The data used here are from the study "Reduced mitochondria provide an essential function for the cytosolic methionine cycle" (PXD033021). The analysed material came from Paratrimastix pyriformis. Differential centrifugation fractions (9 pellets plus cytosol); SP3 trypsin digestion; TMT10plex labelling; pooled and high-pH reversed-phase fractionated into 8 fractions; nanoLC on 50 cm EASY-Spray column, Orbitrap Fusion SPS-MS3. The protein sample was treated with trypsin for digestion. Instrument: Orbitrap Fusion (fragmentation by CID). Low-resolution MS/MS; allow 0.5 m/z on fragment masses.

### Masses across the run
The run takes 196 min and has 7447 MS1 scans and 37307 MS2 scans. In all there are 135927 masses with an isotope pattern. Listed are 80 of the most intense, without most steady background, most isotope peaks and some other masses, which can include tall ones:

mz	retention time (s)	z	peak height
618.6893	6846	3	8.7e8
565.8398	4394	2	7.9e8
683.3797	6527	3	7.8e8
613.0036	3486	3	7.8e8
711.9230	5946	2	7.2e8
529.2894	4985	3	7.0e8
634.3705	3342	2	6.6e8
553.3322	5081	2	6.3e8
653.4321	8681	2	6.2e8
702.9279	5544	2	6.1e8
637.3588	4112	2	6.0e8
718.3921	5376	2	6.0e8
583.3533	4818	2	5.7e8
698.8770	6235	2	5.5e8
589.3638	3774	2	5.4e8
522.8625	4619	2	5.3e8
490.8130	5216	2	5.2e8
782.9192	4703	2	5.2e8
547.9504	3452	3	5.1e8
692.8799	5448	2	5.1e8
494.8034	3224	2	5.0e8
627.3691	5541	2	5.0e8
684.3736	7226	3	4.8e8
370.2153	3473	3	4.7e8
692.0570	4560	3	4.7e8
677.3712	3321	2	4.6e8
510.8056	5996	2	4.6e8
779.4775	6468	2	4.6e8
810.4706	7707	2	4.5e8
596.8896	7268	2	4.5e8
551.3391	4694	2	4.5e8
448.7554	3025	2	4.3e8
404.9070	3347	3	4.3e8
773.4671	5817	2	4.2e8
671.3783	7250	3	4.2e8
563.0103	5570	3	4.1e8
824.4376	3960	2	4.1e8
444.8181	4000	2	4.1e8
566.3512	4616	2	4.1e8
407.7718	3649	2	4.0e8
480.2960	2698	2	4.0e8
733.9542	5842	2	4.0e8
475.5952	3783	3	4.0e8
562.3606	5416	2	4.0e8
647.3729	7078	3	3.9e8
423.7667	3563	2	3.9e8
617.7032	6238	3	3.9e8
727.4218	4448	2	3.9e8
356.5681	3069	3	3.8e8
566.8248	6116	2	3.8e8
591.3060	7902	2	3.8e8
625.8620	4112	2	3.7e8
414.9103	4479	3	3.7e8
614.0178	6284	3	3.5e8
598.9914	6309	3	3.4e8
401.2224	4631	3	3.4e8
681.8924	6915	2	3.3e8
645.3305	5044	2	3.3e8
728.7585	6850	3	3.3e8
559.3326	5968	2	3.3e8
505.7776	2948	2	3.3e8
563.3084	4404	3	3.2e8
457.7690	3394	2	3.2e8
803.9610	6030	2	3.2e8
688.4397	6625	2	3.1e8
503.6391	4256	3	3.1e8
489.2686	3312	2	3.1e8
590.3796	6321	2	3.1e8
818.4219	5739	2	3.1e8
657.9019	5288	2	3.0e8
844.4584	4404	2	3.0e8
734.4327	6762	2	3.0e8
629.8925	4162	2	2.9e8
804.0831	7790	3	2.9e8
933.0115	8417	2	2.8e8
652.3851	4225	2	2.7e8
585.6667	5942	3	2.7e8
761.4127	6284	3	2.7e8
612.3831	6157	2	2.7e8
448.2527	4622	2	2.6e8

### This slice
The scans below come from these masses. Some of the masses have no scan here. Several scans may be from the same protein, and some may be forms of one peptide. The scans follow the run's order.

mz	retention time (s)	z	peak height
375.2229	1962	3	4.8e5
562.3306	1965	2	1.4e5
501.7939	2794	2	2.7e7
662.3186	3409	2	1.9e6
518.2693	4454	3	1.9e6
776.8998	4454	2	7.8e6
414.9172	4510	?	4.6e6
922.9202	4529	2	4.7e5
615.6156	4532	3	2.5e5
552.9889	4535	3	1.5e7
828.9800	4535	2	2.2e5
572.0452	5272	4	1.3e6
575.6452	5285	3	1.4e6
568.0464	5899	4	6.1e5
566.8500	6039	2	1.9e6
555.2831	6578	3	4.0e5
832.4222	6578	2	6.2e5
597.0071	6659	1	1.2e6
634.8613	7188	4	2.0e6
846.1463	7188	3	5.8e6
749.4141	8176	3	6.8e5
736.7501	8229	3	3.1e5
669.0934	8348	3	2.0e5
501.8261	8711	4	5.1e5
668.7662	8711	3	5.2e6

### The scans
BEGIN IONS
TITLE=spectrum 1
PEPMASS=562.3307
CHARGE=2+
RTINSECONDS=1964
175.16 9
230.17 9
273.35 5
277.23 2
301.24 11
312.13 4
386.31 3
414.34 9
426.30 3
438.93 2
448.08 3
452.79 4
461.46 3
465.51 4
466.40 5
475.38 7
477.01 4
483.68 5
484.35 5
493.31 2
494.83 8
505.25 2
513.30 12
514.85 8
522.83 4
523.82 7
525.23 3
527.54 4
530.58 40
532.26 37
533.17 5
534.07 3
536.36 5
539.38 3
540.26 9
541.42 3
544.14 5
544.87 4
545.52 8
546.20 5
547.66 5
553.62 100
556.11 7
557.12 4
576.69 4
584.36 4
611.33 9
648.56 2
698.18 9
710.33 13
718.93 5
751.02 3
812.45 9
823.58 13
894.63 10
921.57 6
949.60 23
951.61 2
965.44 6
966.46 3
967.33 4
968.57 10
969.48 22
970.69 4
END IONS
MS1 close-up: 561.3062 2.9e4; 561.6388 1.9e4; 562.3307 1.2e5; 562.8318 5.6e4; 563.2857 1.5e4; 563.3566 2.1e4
Possible sequences:
* [TMT6plex]-ALVANNHR, very high, 99%
Protein: Nucleolar protein 1 (PAPYR_1303, A0ABQ8UXL4)
What each peak is: {"175.16": "y(1)", "301.24": "b(1)", "312.13": "y(2)", "386.31": "a(2)", "414.34": "b(2)", "426.30": "y(3)", "513.30": "b(3)", "540.26": "y(4)", "541.42": "y(4) isotope", "553.62": "p-H2O^2", "584.36": "b(4)", "611.33": "y(5)", "710.33": "y(6)", "812.45": "b(6)", "823.58": "y(7)", "921.57": "a(7)", "949.60": "b(7)"}

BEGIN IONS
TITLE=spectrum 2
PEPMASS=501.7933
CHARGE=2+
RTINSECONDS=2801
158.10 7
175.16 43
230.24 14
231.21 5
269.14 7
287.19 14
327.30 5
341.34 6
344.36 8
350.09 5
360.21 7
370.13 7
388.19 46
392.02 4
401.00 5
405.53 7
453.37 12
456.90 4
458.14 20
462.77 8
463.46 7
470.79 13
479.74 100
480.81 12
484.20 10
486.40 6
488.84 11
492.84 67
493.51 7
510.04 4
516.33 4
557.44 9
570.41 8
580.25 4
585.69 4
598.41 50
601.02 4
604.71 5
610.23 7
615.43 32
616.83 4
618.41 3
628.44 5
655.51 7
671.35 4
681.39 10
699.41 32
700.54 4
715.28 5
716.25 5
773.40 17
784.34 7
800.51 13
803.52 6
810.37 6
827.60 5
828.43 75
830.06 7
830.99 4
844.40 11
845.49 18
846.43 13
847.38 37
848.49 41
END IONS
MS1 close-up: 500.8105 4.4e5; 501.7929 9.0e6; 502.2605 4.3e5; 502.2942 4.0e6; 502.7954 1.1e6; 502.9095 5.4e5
Possible sequences:
* [TMT6plex]-GTPLTER, low, 60%
Protein: Nucleolar protein 1 (PAPYR_1303, A0ABQ8UXL4), if the peptide is right
What each peak is: {"158.10": "y(1)-NH3", "175.16": "y(1)", "287.19": "b(1)", "360.21": "a(2)", "370.13": "b(2)-H2O", "388.19": "b(2)", "492.84": "p-H2O^2", "570.41": "a(4)", "598.41": "b(4)", "615.43": "y(5)", "681.39": "b(5)-H2O", "699.41": "b(5)", "700.54": "b(5) isotope", "800.51": "a(6)", "810.37": "b(6)-H2O", "828.43": "b(6)"}

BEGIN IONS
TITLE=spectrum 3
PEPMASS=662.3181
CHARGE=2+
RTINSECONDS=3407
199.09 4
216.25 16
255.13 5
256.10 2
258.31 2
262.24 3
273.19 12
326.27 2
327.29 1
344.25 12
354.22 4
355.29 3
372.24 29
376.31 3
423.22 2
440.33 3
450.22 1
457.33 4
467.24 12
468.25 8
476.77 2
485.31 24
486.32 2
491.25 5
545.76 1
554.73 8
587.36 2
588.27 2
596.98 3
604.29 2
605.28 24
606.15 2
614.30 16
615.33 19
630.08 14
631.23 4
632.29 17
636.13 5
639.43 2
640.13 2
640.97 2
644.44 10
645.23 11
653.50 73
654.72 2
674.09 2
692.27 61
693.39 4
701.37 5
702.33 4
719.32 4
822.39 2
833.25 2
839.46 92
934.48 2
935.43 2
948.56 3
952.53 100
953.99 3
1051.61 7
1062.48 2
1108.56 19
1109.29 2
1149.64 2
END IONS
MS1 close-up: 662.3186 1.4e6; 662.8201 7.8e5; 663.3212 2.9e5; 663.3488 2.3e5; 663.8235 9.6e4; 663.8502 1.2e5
Possible sequences:
* NTGVLFSNDNSR, very high, 99%
Protein: Nucleolar protein 1 (PAPYR_1303, A0ABQ8UXL4)
What each peak is: {"199.09": "b(2)-NH3", "216.25": "b(2)", "255.13": "b(3)-H2O", "262.24": "y(2)", "273.19": "b(3)", "344.25": "a(4)", "354.22": "b(4)-H2O", "372.24": "b(4)", "376.31": "y(3)", "457.33": "a(5)", "467.24": "b(5)-H2O", "485.31": "b(5)", "486.32": "b(5) isotope", "491.25": "y(4)", "554.73": "y(10)^2", "587.36": "y(5)-H2O", "588.27": "y(5)-NH3", "605.28": "y(5)", "606.15": "y(5) isotope", "614.30": "b(6)-H2O", "615.33": "b(6)-NH3", "632.29": "b(6)", "653.50": "p-H2O^2", "692.27": "y(6)", "693.39": "y(6) isotope", "701.37": "b(7)-H2O", "719.32": "b(7)", "822.39": "y(7)-NH3", "839.46": "y(7)", "934.48": "y(8)-H2O", "948.56": "b(9)", "952.53": "y(8)", "1051.61": "y(9)", "1108.56": "y(10)", "1149.64": "b(11)"}

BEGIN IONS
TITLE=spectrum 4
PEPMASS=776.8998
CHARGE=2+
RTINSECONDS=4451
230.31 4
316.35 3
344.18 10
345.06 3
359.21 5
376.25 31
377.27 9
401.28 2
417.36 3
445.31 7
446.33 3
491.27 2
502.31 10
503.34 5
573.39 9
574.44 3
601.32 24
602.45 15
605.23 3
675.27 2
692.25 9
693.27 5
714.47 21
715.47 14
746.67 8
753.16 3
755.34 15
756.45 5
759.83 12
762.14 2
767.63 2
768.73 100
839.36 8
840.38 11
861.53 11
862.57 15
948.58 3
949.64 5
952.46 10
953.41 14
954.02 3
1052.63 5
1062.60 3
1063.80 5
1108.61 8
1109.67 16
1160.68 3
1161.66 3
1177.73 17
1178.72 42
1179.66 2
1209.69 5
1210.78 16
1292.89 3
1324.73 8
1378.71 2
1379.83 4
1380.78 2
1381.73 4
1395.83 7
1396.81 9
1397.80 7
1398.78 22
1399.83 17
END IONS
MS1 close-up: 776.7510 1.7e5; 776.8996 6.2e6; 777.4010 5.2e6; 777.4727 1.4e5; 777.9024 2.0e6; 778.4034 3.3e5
Against scan 3, the neutral mass is about 229.16 Da heavier. Shared peaks include that scan's y(3), y(4), y(6), y(7), y(8) and y(10). Moved by the same mass: that scan's b(2) to 445.31, b(3) to 502.31, b(4) to 601.32, b(5) to 714.47, b(6) to 861.53.
Possible sequences:
* [TMT6plex]-NTGVLFSNDNSR, very high, 99%
Protein: Nucleolar protein 1 (PAPYR_1303, A0ABQ8UXL4)
What each peak is: {"316.35": "a(1)", "344.18": "b(1)", "359.21": "y(3)-NH3", "376.25": "y(3)", "377.27": "y(3) isotope", "417.36": "a(2)", "445.31": "b(2)", "491.27": "y(4)", "502.31": "b(3)", "503.34": "b(3) isotope", "573.39": "a(4)", "601.32": "b(4)", "675.27": "y(6)-NH3", "692.25": "y(6)", "714.47": "b(5)", "768.73": "p-NH3^2", "839.36": "y(7)", "861.53": "b(6)", "948.58": "b(7)", "952.46": "y(8)", "1062.60": "b(8)", "1108.61": "y(10)", "1160.68": "b(9)-NH3", "1177.73": "b(9)", "1209.69": "y(11)", "1378.71": "b(11)"}

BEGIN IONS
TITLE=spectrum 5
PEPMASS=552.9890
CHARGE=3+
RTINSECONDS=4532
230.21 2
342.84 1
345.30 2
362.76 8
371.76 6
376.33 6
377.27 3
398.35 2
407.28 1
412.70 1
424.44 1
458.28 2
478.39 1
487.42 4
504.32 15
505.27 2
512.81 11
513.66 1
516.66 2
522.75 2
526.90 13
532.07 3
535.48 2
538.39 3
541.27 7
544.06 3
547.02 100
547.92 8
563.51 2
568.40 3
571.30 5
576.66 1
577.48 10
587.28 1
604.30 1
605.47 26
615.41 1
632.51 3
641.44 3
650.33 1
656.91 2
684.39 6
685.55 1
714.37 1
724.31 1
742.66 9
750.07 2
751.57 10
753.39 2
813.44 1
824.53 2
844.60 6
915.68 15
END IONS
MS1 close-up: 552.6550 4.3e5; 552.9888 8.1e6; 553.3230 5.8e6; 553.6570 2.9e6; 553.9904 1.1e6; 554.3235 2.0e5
Possible sequences:
* [TMT6plex]-DLILC[Carbamidomethyl]AHTQK[TMT6plex], very high, 99%
Protein: Nucleolar protein 1 (PAPYR_1303, A0ABQ8UXL4)
What each peak is: {"371.76": "y(4)^2", "376.33": "y(1)", "504.32": "y(2)", "505.27": "y(2) isotope", "526.90": "b(7)^2", "544.06": "y(7)^2", "547.02": "p-H2O^3", "571.30": "b(3)", "577.48": "b(8)^2", "605.47": "y(3)", "641.44": "b(9)^2", "656.91": "y(9)^2", "684.39": "b(4)", "685.55": "b(4) isotope", "742.66": "y(4)", "844.60": "b(5)", "915.68": "b(6)"}

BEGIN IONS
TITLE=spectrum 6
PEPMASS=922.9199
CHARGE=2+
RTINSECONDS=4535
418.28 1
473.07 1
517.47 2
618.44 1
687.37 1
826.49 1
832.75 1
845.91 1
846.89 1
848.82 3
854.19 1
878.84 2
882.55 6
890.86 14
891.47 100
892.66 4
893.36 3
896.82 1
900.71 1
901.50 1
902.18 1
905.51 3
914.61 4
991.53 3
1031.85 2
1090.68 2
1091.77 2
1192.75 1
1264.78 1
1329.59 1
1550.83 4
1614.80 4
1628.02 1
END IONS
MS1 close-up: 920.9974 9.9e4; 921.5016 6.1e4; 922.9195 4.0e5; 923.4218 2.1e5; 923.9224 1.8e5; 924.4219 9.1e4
Possible sequences:
* [TMT6plex]-MGVTNC[Carbamidomethyl]VVTC[Carbamidomethyl]M[Oxidation]DGR, high, 90%
Protein: Nucleolar protein 1 (PAPYR_1303, A0ABQ8UXL4)
What each peak is: {"991.53": "b(7)", "1090.68": "b(8)"}

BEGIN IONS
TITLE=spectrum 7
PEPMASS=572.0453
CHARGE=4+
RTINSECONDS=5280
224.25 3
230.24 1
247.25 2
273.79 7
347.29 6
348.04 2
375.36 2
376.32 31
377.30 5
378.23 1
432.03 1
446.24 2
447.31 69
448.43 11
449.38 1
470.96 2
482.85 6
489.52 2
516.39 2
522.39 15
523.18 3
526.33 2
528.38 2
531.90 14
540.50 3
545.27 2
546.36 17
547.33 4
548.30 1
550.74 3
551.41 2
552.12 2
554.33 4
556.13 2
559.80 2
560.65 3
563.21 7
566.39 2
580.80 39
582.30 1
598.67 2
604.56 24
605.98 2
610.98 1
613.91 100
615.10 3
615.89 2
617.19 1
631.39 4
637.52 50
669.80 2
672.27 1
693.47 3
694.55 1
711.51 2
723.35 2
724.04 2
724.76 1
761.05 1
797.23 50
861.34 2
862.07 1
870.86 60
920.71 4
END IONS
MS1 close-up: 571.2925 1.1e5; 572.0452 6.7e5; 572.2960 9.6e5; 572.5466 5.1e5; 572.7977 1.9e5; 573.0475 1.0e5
Possible sequences:
* [TMT6plex]-FYPHTHNM[Oxidation]DGFFVAK[TMT6plex], very high, 98%
Protein: Nucleolar protein 1 (PAPYR_1303, A0ABQ8UXL4)
What each peak is: {"224.25": "y(2)^2", "273.79": "y(3)^2", "347.29": "y(4)^2", "376.32": "y(1)", "447.31": "y(2)", "448.43": "y(2) isotope", "522.39": "b(2)-H2O", "528.38": "y(3)-H2O", "531.90": "b(11)^3", "540.50": "b(2)", "546.36": "y(3)", "547.33": "y(3) isotope", "580.80": "y(8)^2 or b(12)^3", "613.91": "b(13)^3", "693.47": "y(4)", "694.55": "y(4) isotope", "797.23": "b(11)^2", "870.86": "b(12)^2"}

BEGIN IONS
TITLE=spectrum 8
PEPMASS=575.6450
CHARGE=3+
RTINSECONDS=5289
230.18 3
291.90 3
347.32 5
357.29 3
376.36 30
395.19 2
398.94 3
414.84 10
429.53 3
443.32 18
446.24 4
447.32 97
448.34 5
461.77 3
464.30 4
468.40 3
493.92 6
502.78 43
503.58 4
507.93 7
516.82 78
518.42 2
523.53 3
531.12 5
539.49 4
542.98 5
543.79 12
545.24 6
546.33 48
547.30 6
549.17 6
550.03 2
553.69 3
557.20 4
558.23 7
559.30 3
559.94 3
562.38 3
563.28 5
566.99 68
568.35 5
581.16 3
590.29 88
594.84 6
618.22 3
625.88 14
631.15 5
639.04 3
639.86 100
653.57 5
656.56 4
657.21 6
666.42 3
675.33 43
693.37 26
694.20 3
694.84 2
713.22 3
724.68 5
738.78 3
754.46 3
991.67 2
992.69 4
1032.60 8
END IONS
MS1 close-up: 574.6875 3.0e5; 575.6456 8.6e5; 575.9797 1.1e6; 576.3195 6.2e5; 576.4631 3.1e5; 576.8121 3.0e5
Against scan 7, the neutral mass is about 560.24 Da lighter. Recurring here: that scan's y(1), y(2), y(3) and y(4). Shifted by that mass, divided by the ion's charge: that scan's b(11)^2 to 516.82 (b(7)^2 here), b(12)^2 to 590.29 (b(8)^2 here).
Possible sequences:
* [TMT6plex]-THNMDGFFVAK[TMT6plex], very high, 99%
Protein: Nucleolar protein 1 (PAPYR_1303, A0ABQ8UXL4)
What each peak is: {"376.36": "y(1)", "414.84": "b(5)^2", "443.32": "b(6)^2", "447.32": "y(2)", "448.34": "y(2) isotope", "468.40": "b(2)", "516.82": "b(7)^2", "546.33": "y(3)", "547.30": "y(3) isotope", "590.29": "b(8)^2", "639.86": "b(9)^2", "675.33": "b(10)^2", "693.37": "y(4)", "694.20": "y(4) isotope", "713.22": "b(4)", "1032.60": "b(7)"}

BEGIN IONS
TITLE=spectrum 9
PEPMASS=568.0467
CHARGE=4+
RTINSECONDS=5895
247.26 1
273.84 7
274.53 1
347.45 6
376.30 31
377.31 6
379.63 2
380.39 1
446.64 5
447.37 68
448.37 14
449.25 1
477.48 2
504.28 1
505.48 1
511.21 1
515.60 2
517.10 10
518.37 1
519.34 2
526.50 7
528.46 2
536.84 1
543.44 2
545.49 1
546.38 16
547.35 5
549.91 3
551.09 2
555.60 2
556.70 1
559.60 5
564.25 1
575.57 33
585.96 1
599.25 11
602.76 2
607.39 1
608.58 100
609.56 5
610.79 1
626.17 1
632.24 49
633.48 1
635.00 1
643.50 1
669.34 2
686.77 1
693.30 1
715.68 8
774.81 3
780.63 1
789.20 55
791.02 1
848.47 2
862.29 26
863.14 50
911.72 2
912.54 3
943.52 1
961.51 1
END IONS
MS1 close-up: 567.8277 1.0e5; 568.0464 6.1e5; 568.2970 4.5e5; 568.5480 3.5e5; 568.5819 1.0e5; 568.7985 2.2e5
Against scan 7, the neutral mass is about 15.99 Da lighter. Shared peaks include scan 7's y(1), y(2), y(3), y(3)^2 and y(4)^2. Moved by the same mass, divided by the ion's charge: that scan's b(11)^2 to 789.20, b(13)^3 to 608.58.
Possible sequences:
* [TMT6plex]-FYPHTHNMDGFFVAK[TMT6plex], very high, 99%
Protein: Nucleolar protein 1 (PAPYR_1303, A0ABQ8UXL4)
What each peak is: {"273.84": "y(3)^2", "347.45": "y(4)^2", "376.30": "y(1)", "377.31": "b(1)", "447.37": "y(2)", "448.37": "y(2) isotope", "546.38": "y(3)", "547.35": "y(3) isotope", "575.57": "b(12)^3", "608.58": "b(13)^3", "632.24": "b(14)^3", "715.68": "b(10)^2", "789.20": "b(11)^2", "862.29": "b(12)^2"}

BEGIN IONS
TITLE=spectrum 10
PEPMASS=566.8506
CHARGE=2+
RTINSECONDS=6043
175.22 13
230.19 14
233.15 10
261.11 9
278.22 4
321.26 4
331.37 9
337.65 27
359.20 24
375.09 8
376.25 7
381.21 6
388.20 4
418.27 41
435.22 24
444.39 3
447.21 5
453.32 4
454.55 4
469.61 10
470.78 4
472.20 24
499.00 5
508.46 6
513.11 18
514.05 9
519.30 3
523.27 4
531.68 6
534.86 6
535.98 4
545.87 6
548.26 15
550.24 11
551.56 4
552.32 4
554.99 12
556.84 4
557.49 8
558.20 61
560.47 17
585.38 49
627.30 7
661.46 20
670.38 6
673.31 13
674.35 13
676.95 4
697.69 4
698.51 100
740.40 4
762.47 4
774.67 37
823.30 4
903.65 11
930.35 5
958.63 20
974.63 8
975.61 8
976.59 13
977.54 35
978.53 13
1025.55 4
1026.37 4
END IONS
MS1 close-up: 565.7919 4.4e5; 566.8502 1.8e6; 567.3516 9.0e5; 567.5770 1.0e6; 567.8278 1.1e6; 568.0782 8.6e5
Possible sequences:
* [TMT6plex]-ELLIPYR, moderate, 75%
Protein: Cleavage stimulation factor subunit 3 (PAPYR_179, A0ABQ8UV28), if the peptide is right
What each peak is: {"175.22": "y(1)", "321.26": "y(2)-NH3", "331.37": "y(5)^2 or a(1)", "359.20": "b(1)", "418.27": "y(3)-NH3", "435.22": "y(3)", "444.39": "a(2)", "472.20": "b(2)", "548.26": "y(4)", "557.49": "a(3)", "558.20": "p-H2O^2", "585.38": "b(3)", "661.46": "y(5)", "698.51": "b(4)", "774.67": "y(6)", "958.63": "b(6)"}

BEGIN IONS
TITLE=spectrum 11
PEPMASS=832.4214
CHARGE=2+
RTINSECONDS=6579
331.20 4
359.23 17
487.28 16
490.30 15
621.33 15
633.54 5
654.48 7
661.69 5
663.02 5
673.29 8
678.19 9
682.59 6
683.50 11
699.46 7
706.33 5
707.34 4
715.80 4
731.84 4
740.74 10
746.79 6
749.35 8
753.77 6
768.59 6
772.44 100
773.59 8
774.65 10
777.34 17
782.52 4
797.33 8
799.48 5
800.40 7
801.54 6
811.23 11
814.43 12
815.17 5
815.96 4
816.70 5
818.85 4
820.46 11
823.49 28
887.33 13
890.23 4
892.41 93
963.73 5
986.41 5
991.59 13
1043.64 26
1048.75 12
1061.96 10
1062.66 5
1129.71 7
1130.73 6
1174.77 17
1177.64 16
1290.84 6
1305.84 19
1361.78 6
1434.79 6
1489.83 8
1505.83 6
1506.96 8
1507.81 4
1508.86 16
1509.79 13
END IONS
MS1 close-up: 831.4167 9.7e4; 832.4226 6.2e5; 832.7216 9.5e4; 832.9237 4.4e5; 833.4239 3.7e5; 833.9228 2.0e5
Possible sequences:
* [TMT6plex]-EMMGVDVGELAQR, very high, 99%
Protein: Nucleolar protein 1 (PAPYR_1303, A0ABQ8UXL4)
What each peak is: {"331.20": "a(1)", "359.23": "b(1)", "487.28": "y(4)", "490.30": "b(2)", "621.33": "b(3)", "673.29": "y(6)", "678.19": "b(4)", "749.35": "a(5)", "772.44": "y(7)", "773.59": "y(7) isotope", "777.34": "b(5)", "823.49": "p-H2O^2", "887.33": "y(8)", "892.41": "b(6)", "991.59": "b(7)", "1043.64": "y(10)", "1048.75": "b(8)", "1174.77": "y(11)", "1177.64": "b(9)", "1290.84": "b(10)", "1305.84": "y(12)", "1361.78": "b(11)", "1489.83": "b(12)"}

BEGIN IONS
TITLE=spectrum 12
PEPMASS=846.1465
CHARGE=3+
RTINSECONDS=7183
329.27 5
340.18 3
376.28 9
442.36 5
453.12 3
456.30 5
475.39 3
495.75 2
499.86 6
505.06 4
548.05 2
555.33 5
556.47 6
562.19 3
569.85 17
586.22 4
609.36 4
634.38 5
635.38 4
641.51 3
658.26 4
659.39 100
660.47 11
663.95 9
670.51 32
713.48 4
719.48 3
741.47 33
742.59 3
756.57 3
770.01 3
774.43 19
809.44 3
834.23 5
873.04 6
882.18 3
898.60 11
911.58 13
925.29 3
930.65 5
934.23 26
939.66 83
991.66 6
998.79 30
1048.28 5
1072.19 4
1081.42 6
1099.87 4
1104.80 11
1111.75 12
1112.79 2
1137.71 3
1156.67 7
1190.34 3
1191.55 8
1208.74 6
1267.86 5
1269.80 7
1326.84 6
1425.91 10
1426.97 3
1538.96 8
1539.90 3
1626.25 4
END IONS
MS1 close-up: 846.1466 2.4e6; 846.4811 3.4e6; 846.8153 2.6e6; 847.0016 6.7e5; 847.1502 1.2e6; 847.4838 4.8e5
Possible sequences:
* [TMT6plex]-VLLDAPC[Carbamidomethyl]TGLGVISHDPSVK[TMT6plex], very high, 99%
Protein: Nucleolar protein 1 (PAPYR_1303, A0ABQ8UXL4)
What each peak is: {"329.27": "b(1)", "376.28": "y(1)", "442.36": "b(2)", "456.30": "y(6)^2", "475.39": "y(2)", "555.33": "b(3)", "556.47": "y(8)^2", "634.38": "y(10)^2", "641.51": "y(4)-H2O", "659.39": "y(4)", "660.47": "y(4) isotope", "663.95": "b(11)^2", "670.51": "b(4)", "719.48": "y(12)^2", "741.47": "b(5)", "742.59": "b(5) isotope", "756.57": "y(5)-H2O", "774.43": "y(5)", "873.04": "b(15)-H2O^2", "882.18": "b(15)^2", "898.60": "y(15)^2", "911.58": "y(6)", "930.65": "b(16)-H2O^2", "934.23": "y(16)^2", "939.66": "b(16)^2", "991.66": "y(17)^2", "998.79": "y(7) or b(7)", "1048.28": "y(18)^2", "1072.19": "b(19)-H2O^2", "1104.80": "y(19)^2", "1111.75": "y(8)", "1112.79": "y(8) isotope", "1156.67": "b(9)", "1267.86": "y(10)", "1269.80": "b(10)", "1326.84": "b(11)", "1425.91": "b(12)", "1426.97": "b(12) isotope", "1538.96": "y(13) or b(13)"}

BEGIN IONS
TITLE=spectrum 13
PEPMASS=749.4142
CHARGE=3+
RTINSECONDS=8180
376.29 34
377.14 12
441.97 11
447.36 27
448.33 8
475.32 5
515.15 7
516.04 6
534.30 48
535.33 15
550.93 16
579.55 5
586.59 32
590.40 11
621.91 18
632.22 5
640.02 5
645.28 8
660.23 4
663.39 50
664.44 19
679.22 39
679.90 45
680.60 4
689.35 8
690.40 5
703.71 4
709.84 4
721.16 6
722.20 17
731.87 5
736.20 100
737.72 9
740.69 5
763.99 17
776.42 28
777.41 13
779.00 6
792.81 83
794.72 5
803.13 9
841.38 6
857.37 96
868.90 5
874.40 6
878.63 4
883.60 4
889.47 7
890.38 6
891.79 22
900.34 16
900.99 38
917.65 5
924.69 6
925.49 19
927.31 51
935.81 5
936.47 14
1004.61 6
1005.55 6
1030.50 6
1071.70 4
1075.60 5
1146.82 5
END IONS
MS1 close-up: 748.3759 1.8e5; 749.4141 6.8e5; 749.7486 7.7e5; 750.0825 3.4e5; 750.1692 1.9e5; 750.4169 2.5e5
Possible sequences:
* [TMT6plex]-C[Carbamidomethyl]ELLHFAAADLLESAK[TMT6plex], very high, 99%
Protein: Cleavage stimulation factor subunit 3 (PAPYR_179, A0ABQ8UV28)
What each peak is: {"376.29": "y(1)", "377.14": "y(1) isotope", "441.97": "b(5)^2", "447.36": "y(2)", "448.33": "y(2) isotope", "534.30": "y(3)", "535.33": "y(3) isotope", "550.93": "b(7)^2", "586.59": "b(8)^2", "621.91": "b(9)^2", "663.39": "y(4)", "664.44": "y(4) isotope", "679.22": "b(10)^2", "736.20": "b(11)^2", "776.42": "y(5)", "777.41": "y(5) isotope", "792.81": "b(12)^2", "857.37": "b(13)^2", "889.47": "y(6)", "900.34": "b(14)^2", "936.47": "b(15)^2", "1004.61": "y(7)", "1075.60": "y(8)"}

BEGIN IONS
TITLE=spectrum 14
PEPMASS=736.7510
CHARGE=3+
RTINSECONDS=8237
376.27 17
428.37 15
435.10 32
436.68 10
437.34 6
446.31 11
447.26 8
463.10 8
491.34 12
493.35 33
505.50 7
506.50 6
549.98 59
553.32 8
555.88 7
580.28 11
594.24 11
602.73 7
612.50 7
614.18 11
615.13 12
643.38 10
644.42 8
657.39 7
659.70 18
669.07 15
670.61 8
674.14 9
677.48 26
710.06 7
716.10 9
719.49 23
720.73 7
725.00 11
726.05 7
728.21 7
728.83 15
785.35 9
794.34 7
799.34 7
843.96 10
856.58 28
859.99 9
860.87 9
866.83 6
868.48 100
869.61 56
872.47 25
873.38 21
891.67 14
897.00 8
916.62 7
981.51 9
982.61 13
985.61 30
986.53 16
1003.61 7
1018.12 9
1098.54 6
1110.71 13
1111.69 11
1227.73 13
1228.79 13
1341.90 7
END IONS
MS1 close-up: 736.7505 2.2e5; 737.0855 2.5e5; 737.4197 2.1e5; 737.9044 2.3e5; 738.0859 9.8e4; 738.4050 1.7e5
Possible sequences:
* [TMT6plex]-GSVGINDLIEIPAFHLQR, very high, 99%
Protein: Selenocysteine-specific elongation factor (PAPYR_9232, A0ABQ8UAG7)
What each peak is: {"435.10": "y(7)^2", "446.31": "y(11)^3", "491.34": "y(8)^2", "493.35": "b(8)^2", "549.98": "b(9)^2", "553.32": "y(4)", "555.88": "y(9)^2", "643.38": "b(5)", "669.07": "y(11)^2", "719.49": "b(12)^2", "868.48": "y(7)", "869.61": "y(7) isotope", "872.47": "b(7)", "897.00": "b(15)^2", "981.51": "y(8)", "985.61": "b(8)", "986.53": "b(8) isotope", "1098.54": "b(9)", "1110.71": "y(9)", "1111.69": "y(9) isotope", "1227.73": "b(10)", "1228.79": "b(10) isotope"}

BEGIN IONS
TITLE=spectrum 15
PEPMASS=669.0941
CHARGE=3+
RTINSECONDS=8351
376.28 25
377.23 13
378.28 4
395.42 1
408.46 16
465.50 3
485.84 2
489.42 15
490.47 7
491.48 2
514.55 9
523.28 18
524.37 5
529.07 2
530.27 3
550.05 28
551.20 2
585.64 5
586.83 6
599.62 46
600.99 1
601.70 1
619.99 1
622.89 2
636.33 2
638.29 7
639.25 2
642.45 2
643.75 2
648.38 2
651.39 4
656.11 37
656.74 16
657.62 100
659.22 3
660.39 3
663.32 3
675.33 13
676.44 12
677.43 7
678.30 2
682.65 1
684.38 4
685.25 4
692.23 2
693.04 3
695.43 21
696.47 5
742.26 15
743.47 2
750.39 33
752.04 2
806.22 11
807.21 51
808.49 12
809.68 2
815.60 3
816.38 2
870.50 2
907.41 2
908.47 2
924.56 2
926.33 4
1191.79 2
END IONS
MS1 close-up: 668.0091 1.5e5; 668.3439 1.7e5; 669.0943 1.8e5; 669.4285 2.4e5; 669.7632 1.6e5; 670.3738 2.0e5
Possible sequences:
* [TMT6plex]-IK[TMT6plex]DIVAVLGN[Deamidated]FK[TMT6plex], very high, 98%
Protein: Nucleolar protein 1 (PAPYR_1303, A0ABQ8UXL4)
What each peak is: {"376.28": "y(1)", "408.46": "b(3)^2", "514.55": "b(5)^2", "523.28": "y(2)", "524.37": "y(2) isotope", "550.05": "b(6)^2", "599.62": "b(7)^2", "638.29": "y(3)", "639.25": "y(3) isotope", "656.11": "b(8)^2", "684.38": "b(9)^2", "695.43": "y(4)", "696.47": "y(4) isotope", "742.26": "b(10)^2", "808.49": "y(5)", "809.68": "y(5) isotope", "907.41": "y(6)"}

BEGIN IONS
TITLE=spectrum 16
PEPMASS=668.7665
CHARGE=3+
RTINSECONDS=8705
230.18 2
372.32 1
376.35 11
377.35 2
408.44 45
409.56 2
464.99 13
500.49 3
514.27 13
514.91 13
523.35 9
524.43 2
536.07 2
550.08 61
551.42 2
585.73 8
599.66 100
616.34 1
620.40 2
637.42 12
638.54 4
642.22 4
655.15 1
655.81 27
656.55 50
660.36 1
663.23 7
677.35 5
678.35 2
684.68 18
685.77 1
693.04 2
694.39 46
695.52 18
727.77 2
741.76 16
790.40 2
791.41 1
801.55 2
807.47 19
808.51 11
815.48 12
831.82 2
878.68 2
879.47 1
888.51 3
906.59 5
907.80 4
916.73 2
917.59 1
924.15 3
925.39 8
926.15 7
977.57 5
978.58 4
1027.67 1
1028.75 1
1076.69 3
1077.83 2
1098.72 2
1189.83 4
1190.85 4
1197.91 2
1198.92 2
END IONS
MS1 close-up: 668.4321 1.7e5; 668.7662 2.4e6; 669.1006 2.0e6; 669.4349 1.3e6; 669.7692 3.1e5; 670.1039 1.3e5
Against scan 15, the neutral mass is about 0.98 Da lighter. Shared peaks include scan 15's b(3)^2, b(5)^2, b(6)^2, b(7)^2, b(8)^2, b(9)^2, y(1) and y(2).
Possible sequences:
* [TMT6plex]-IK[TMT6plex]DIVAVLGNFK[TMT6plex], very high, 99%
Protein: Nucleolar protein 1 (PAPYR_1303, A0ABQ8UXL4)
What each peak is: {"376.35": "y(1)", "377.35": "y(1) isotope", "408.44": "b(3)^2", "464.99": "b(4)^2", "514.27": "b(5)^2", "523.35": "y(2)", "524.43": "y(2) isotope", "550.08": "b(6)^2", "599.66": "b(7)^2", "637.42": "y(3)", "638.54": "y(3) isotope", "655.81": "b(8)^2", "677.35": "y(4)-NH3", "678.35": "y(4)-NH3 isotope", "684.68": "b(9)^2", "694.39": "y(4)", "695.52": "y(4) isotope", "741.76": "b(10)^2", "807.47": "y(5)", "808.51": "y(5) isotope", "815.48": "b(3) or b(11)^2", "906.59": "y(6)", "977.57": "y(7)", "978.58": "y(7) isotope", "1076.69": "y(8)", "1077.83": "y(8) isotope", "1098.72": "b(6)", "1189.83": "y(9)"}

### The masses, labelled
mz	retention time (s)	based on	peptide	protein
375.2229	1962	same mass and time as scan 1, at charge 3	[TMT6plex]-ALVANNHR	Nucleolar protein 1 (A0ABQ8UXL4)
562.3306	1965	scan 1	[TMT6plex]-ALVANNHR	Nucleolar protein 1 (A0ABQ8UXL4)
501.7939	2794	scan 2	[TMT6plex]-GTPLTER (uncertain)	Nucleolar protein 1 (A0ABQ8UXL4), if the peptide is right
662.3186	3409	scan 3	NTGVLFSNDNSR	Nucleolar protein 1 (A0ABQ8UXL4)
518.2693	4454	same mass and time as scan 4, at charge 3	[TMT6plex]-NTGVLFSNDNSR	Nucleolar protein 1 (A0ABQ8UXL4)
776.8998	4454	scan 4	[TMT6plex]-NTGVLFSNDNSR	Nucleolar protein 1 (A0ABQ8UXL4)
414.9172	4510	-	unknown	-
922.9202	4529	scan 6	[TMT6plex]-MGVTNC[Carbamidomethyl]VVTC[Carbamidomethyl]M[Oxidation]DGR	Nucleolar protein 1 (A0ABQ8UXL4)
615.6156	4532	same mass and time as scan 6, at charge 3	[TMT6plex]-MGVTNC[Carbamidomethyl]VVTC[Carbamidomethyl]M[Oxidation]DGR	Nucleolar protein 1 (A0ABQ8UXL4)
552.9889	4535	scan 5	[TMT6plex]-DLILC[Carbamidomethyl]AHTQK[TMT6plex]	Nucleolar protein 1 (A0ABQ8UXL4)
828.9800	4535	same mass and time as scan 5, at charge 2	[TMT6plex]-DLILC[Carbamidomethyl]AHTQK[TMT6plex]	Nucleolar protein 1 (A0ABQ8UXL4)
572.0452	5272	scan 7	[TMT6plex]-FYPHTHNM[Oxidation]DGFFVAK[TMT6plex]	Nucleolar protein 1 (A0ABQ8UXL4)
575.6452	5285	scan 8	[TMT6plex]-THNMDGFFVAK[TMT6plex]	Nucleolar protein 1 (A0ABQ8UXL4)
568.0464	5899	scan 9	[TMT6plex]-FYPHTHNMDGFFVAK[TMT6plex]	Nucleolar protein 1 (A0ABQ8UXL4)
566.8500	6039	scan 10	[TMT6plex]-ELLIPYR (uncertain)	Cleavage stimulation factor subunit 3 (A0ABQ8UV28), if the peptide is right
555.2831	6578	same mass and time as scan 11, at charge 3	[TMT6plex]-EMMGVDVGELAQR	Nucleolar protein 1 (A0ABQ8UXL4)
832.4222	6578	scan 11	[TMT6plex]-EMMGVDVGELAQR	Nucleolar protein 1 (A0ABQ8UXL4)
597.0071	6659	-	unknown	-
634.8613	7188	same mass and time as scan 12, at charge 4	[TMT6plex]-VLLDAPC[Carbamidomethyl]TGLGVISHDPSVK[TMT6plex]	Nucleolar protein 1 (A0ABQ8UXL4)
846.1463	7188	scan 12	[TMT6plex]-VLLDAPC[Carbamidomethyl]TGLGVISHDPSVK[TMT6plex]	Nucleolar protein 1 (A0ABQ8UXL4)
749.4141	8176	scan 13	[TMT6plex]-C[Carbamidomethyl]ELLHFAAADLLESAK[TMT6plex]	Cleavage stimulation factor subunit 3 (A0ABQ8UV28)
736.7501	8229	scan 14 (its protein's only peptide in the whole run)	[TMT6plex]-GSVGINDLIEIPAFHLQR	Selenocysteine-specific elongation factor (A0ABQ8UAG7) (rests on one peptide)
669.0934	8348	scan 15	[TMT6plex]-IK[TMT6plex]DIVAVLGN[Deamidated]FK[TMT6plex]	Nucleolar protein 1 (A0ABQ8UXL4)
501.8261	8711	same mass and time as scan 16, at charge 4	[TMT6plex]-IK[TMT6plex]DIVAVLGNFK[TMT6plex]	Nucleolar protein 1 (A0ABQ8UXL4)
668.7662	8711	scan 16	[TMT6plex]-IK[TMT6plex]DIVAVLGNFK[TMT6plex]	Nucleolar protein 1 (A0ABQ8UXL4)

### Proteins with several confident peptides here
- Scans 1, 3, 4, 5, 6, 7, 8, 9, 11, 12, 15 and 16: 9 peptides of Nucleolar protein 1 (PAPYR_1303, A0ABQ8UXL4). These scans cover residues 107-131, 285-296, 301-322, 334-353, 360-369 and 494-508 of its 895 residues. Scan 2 may belong here too.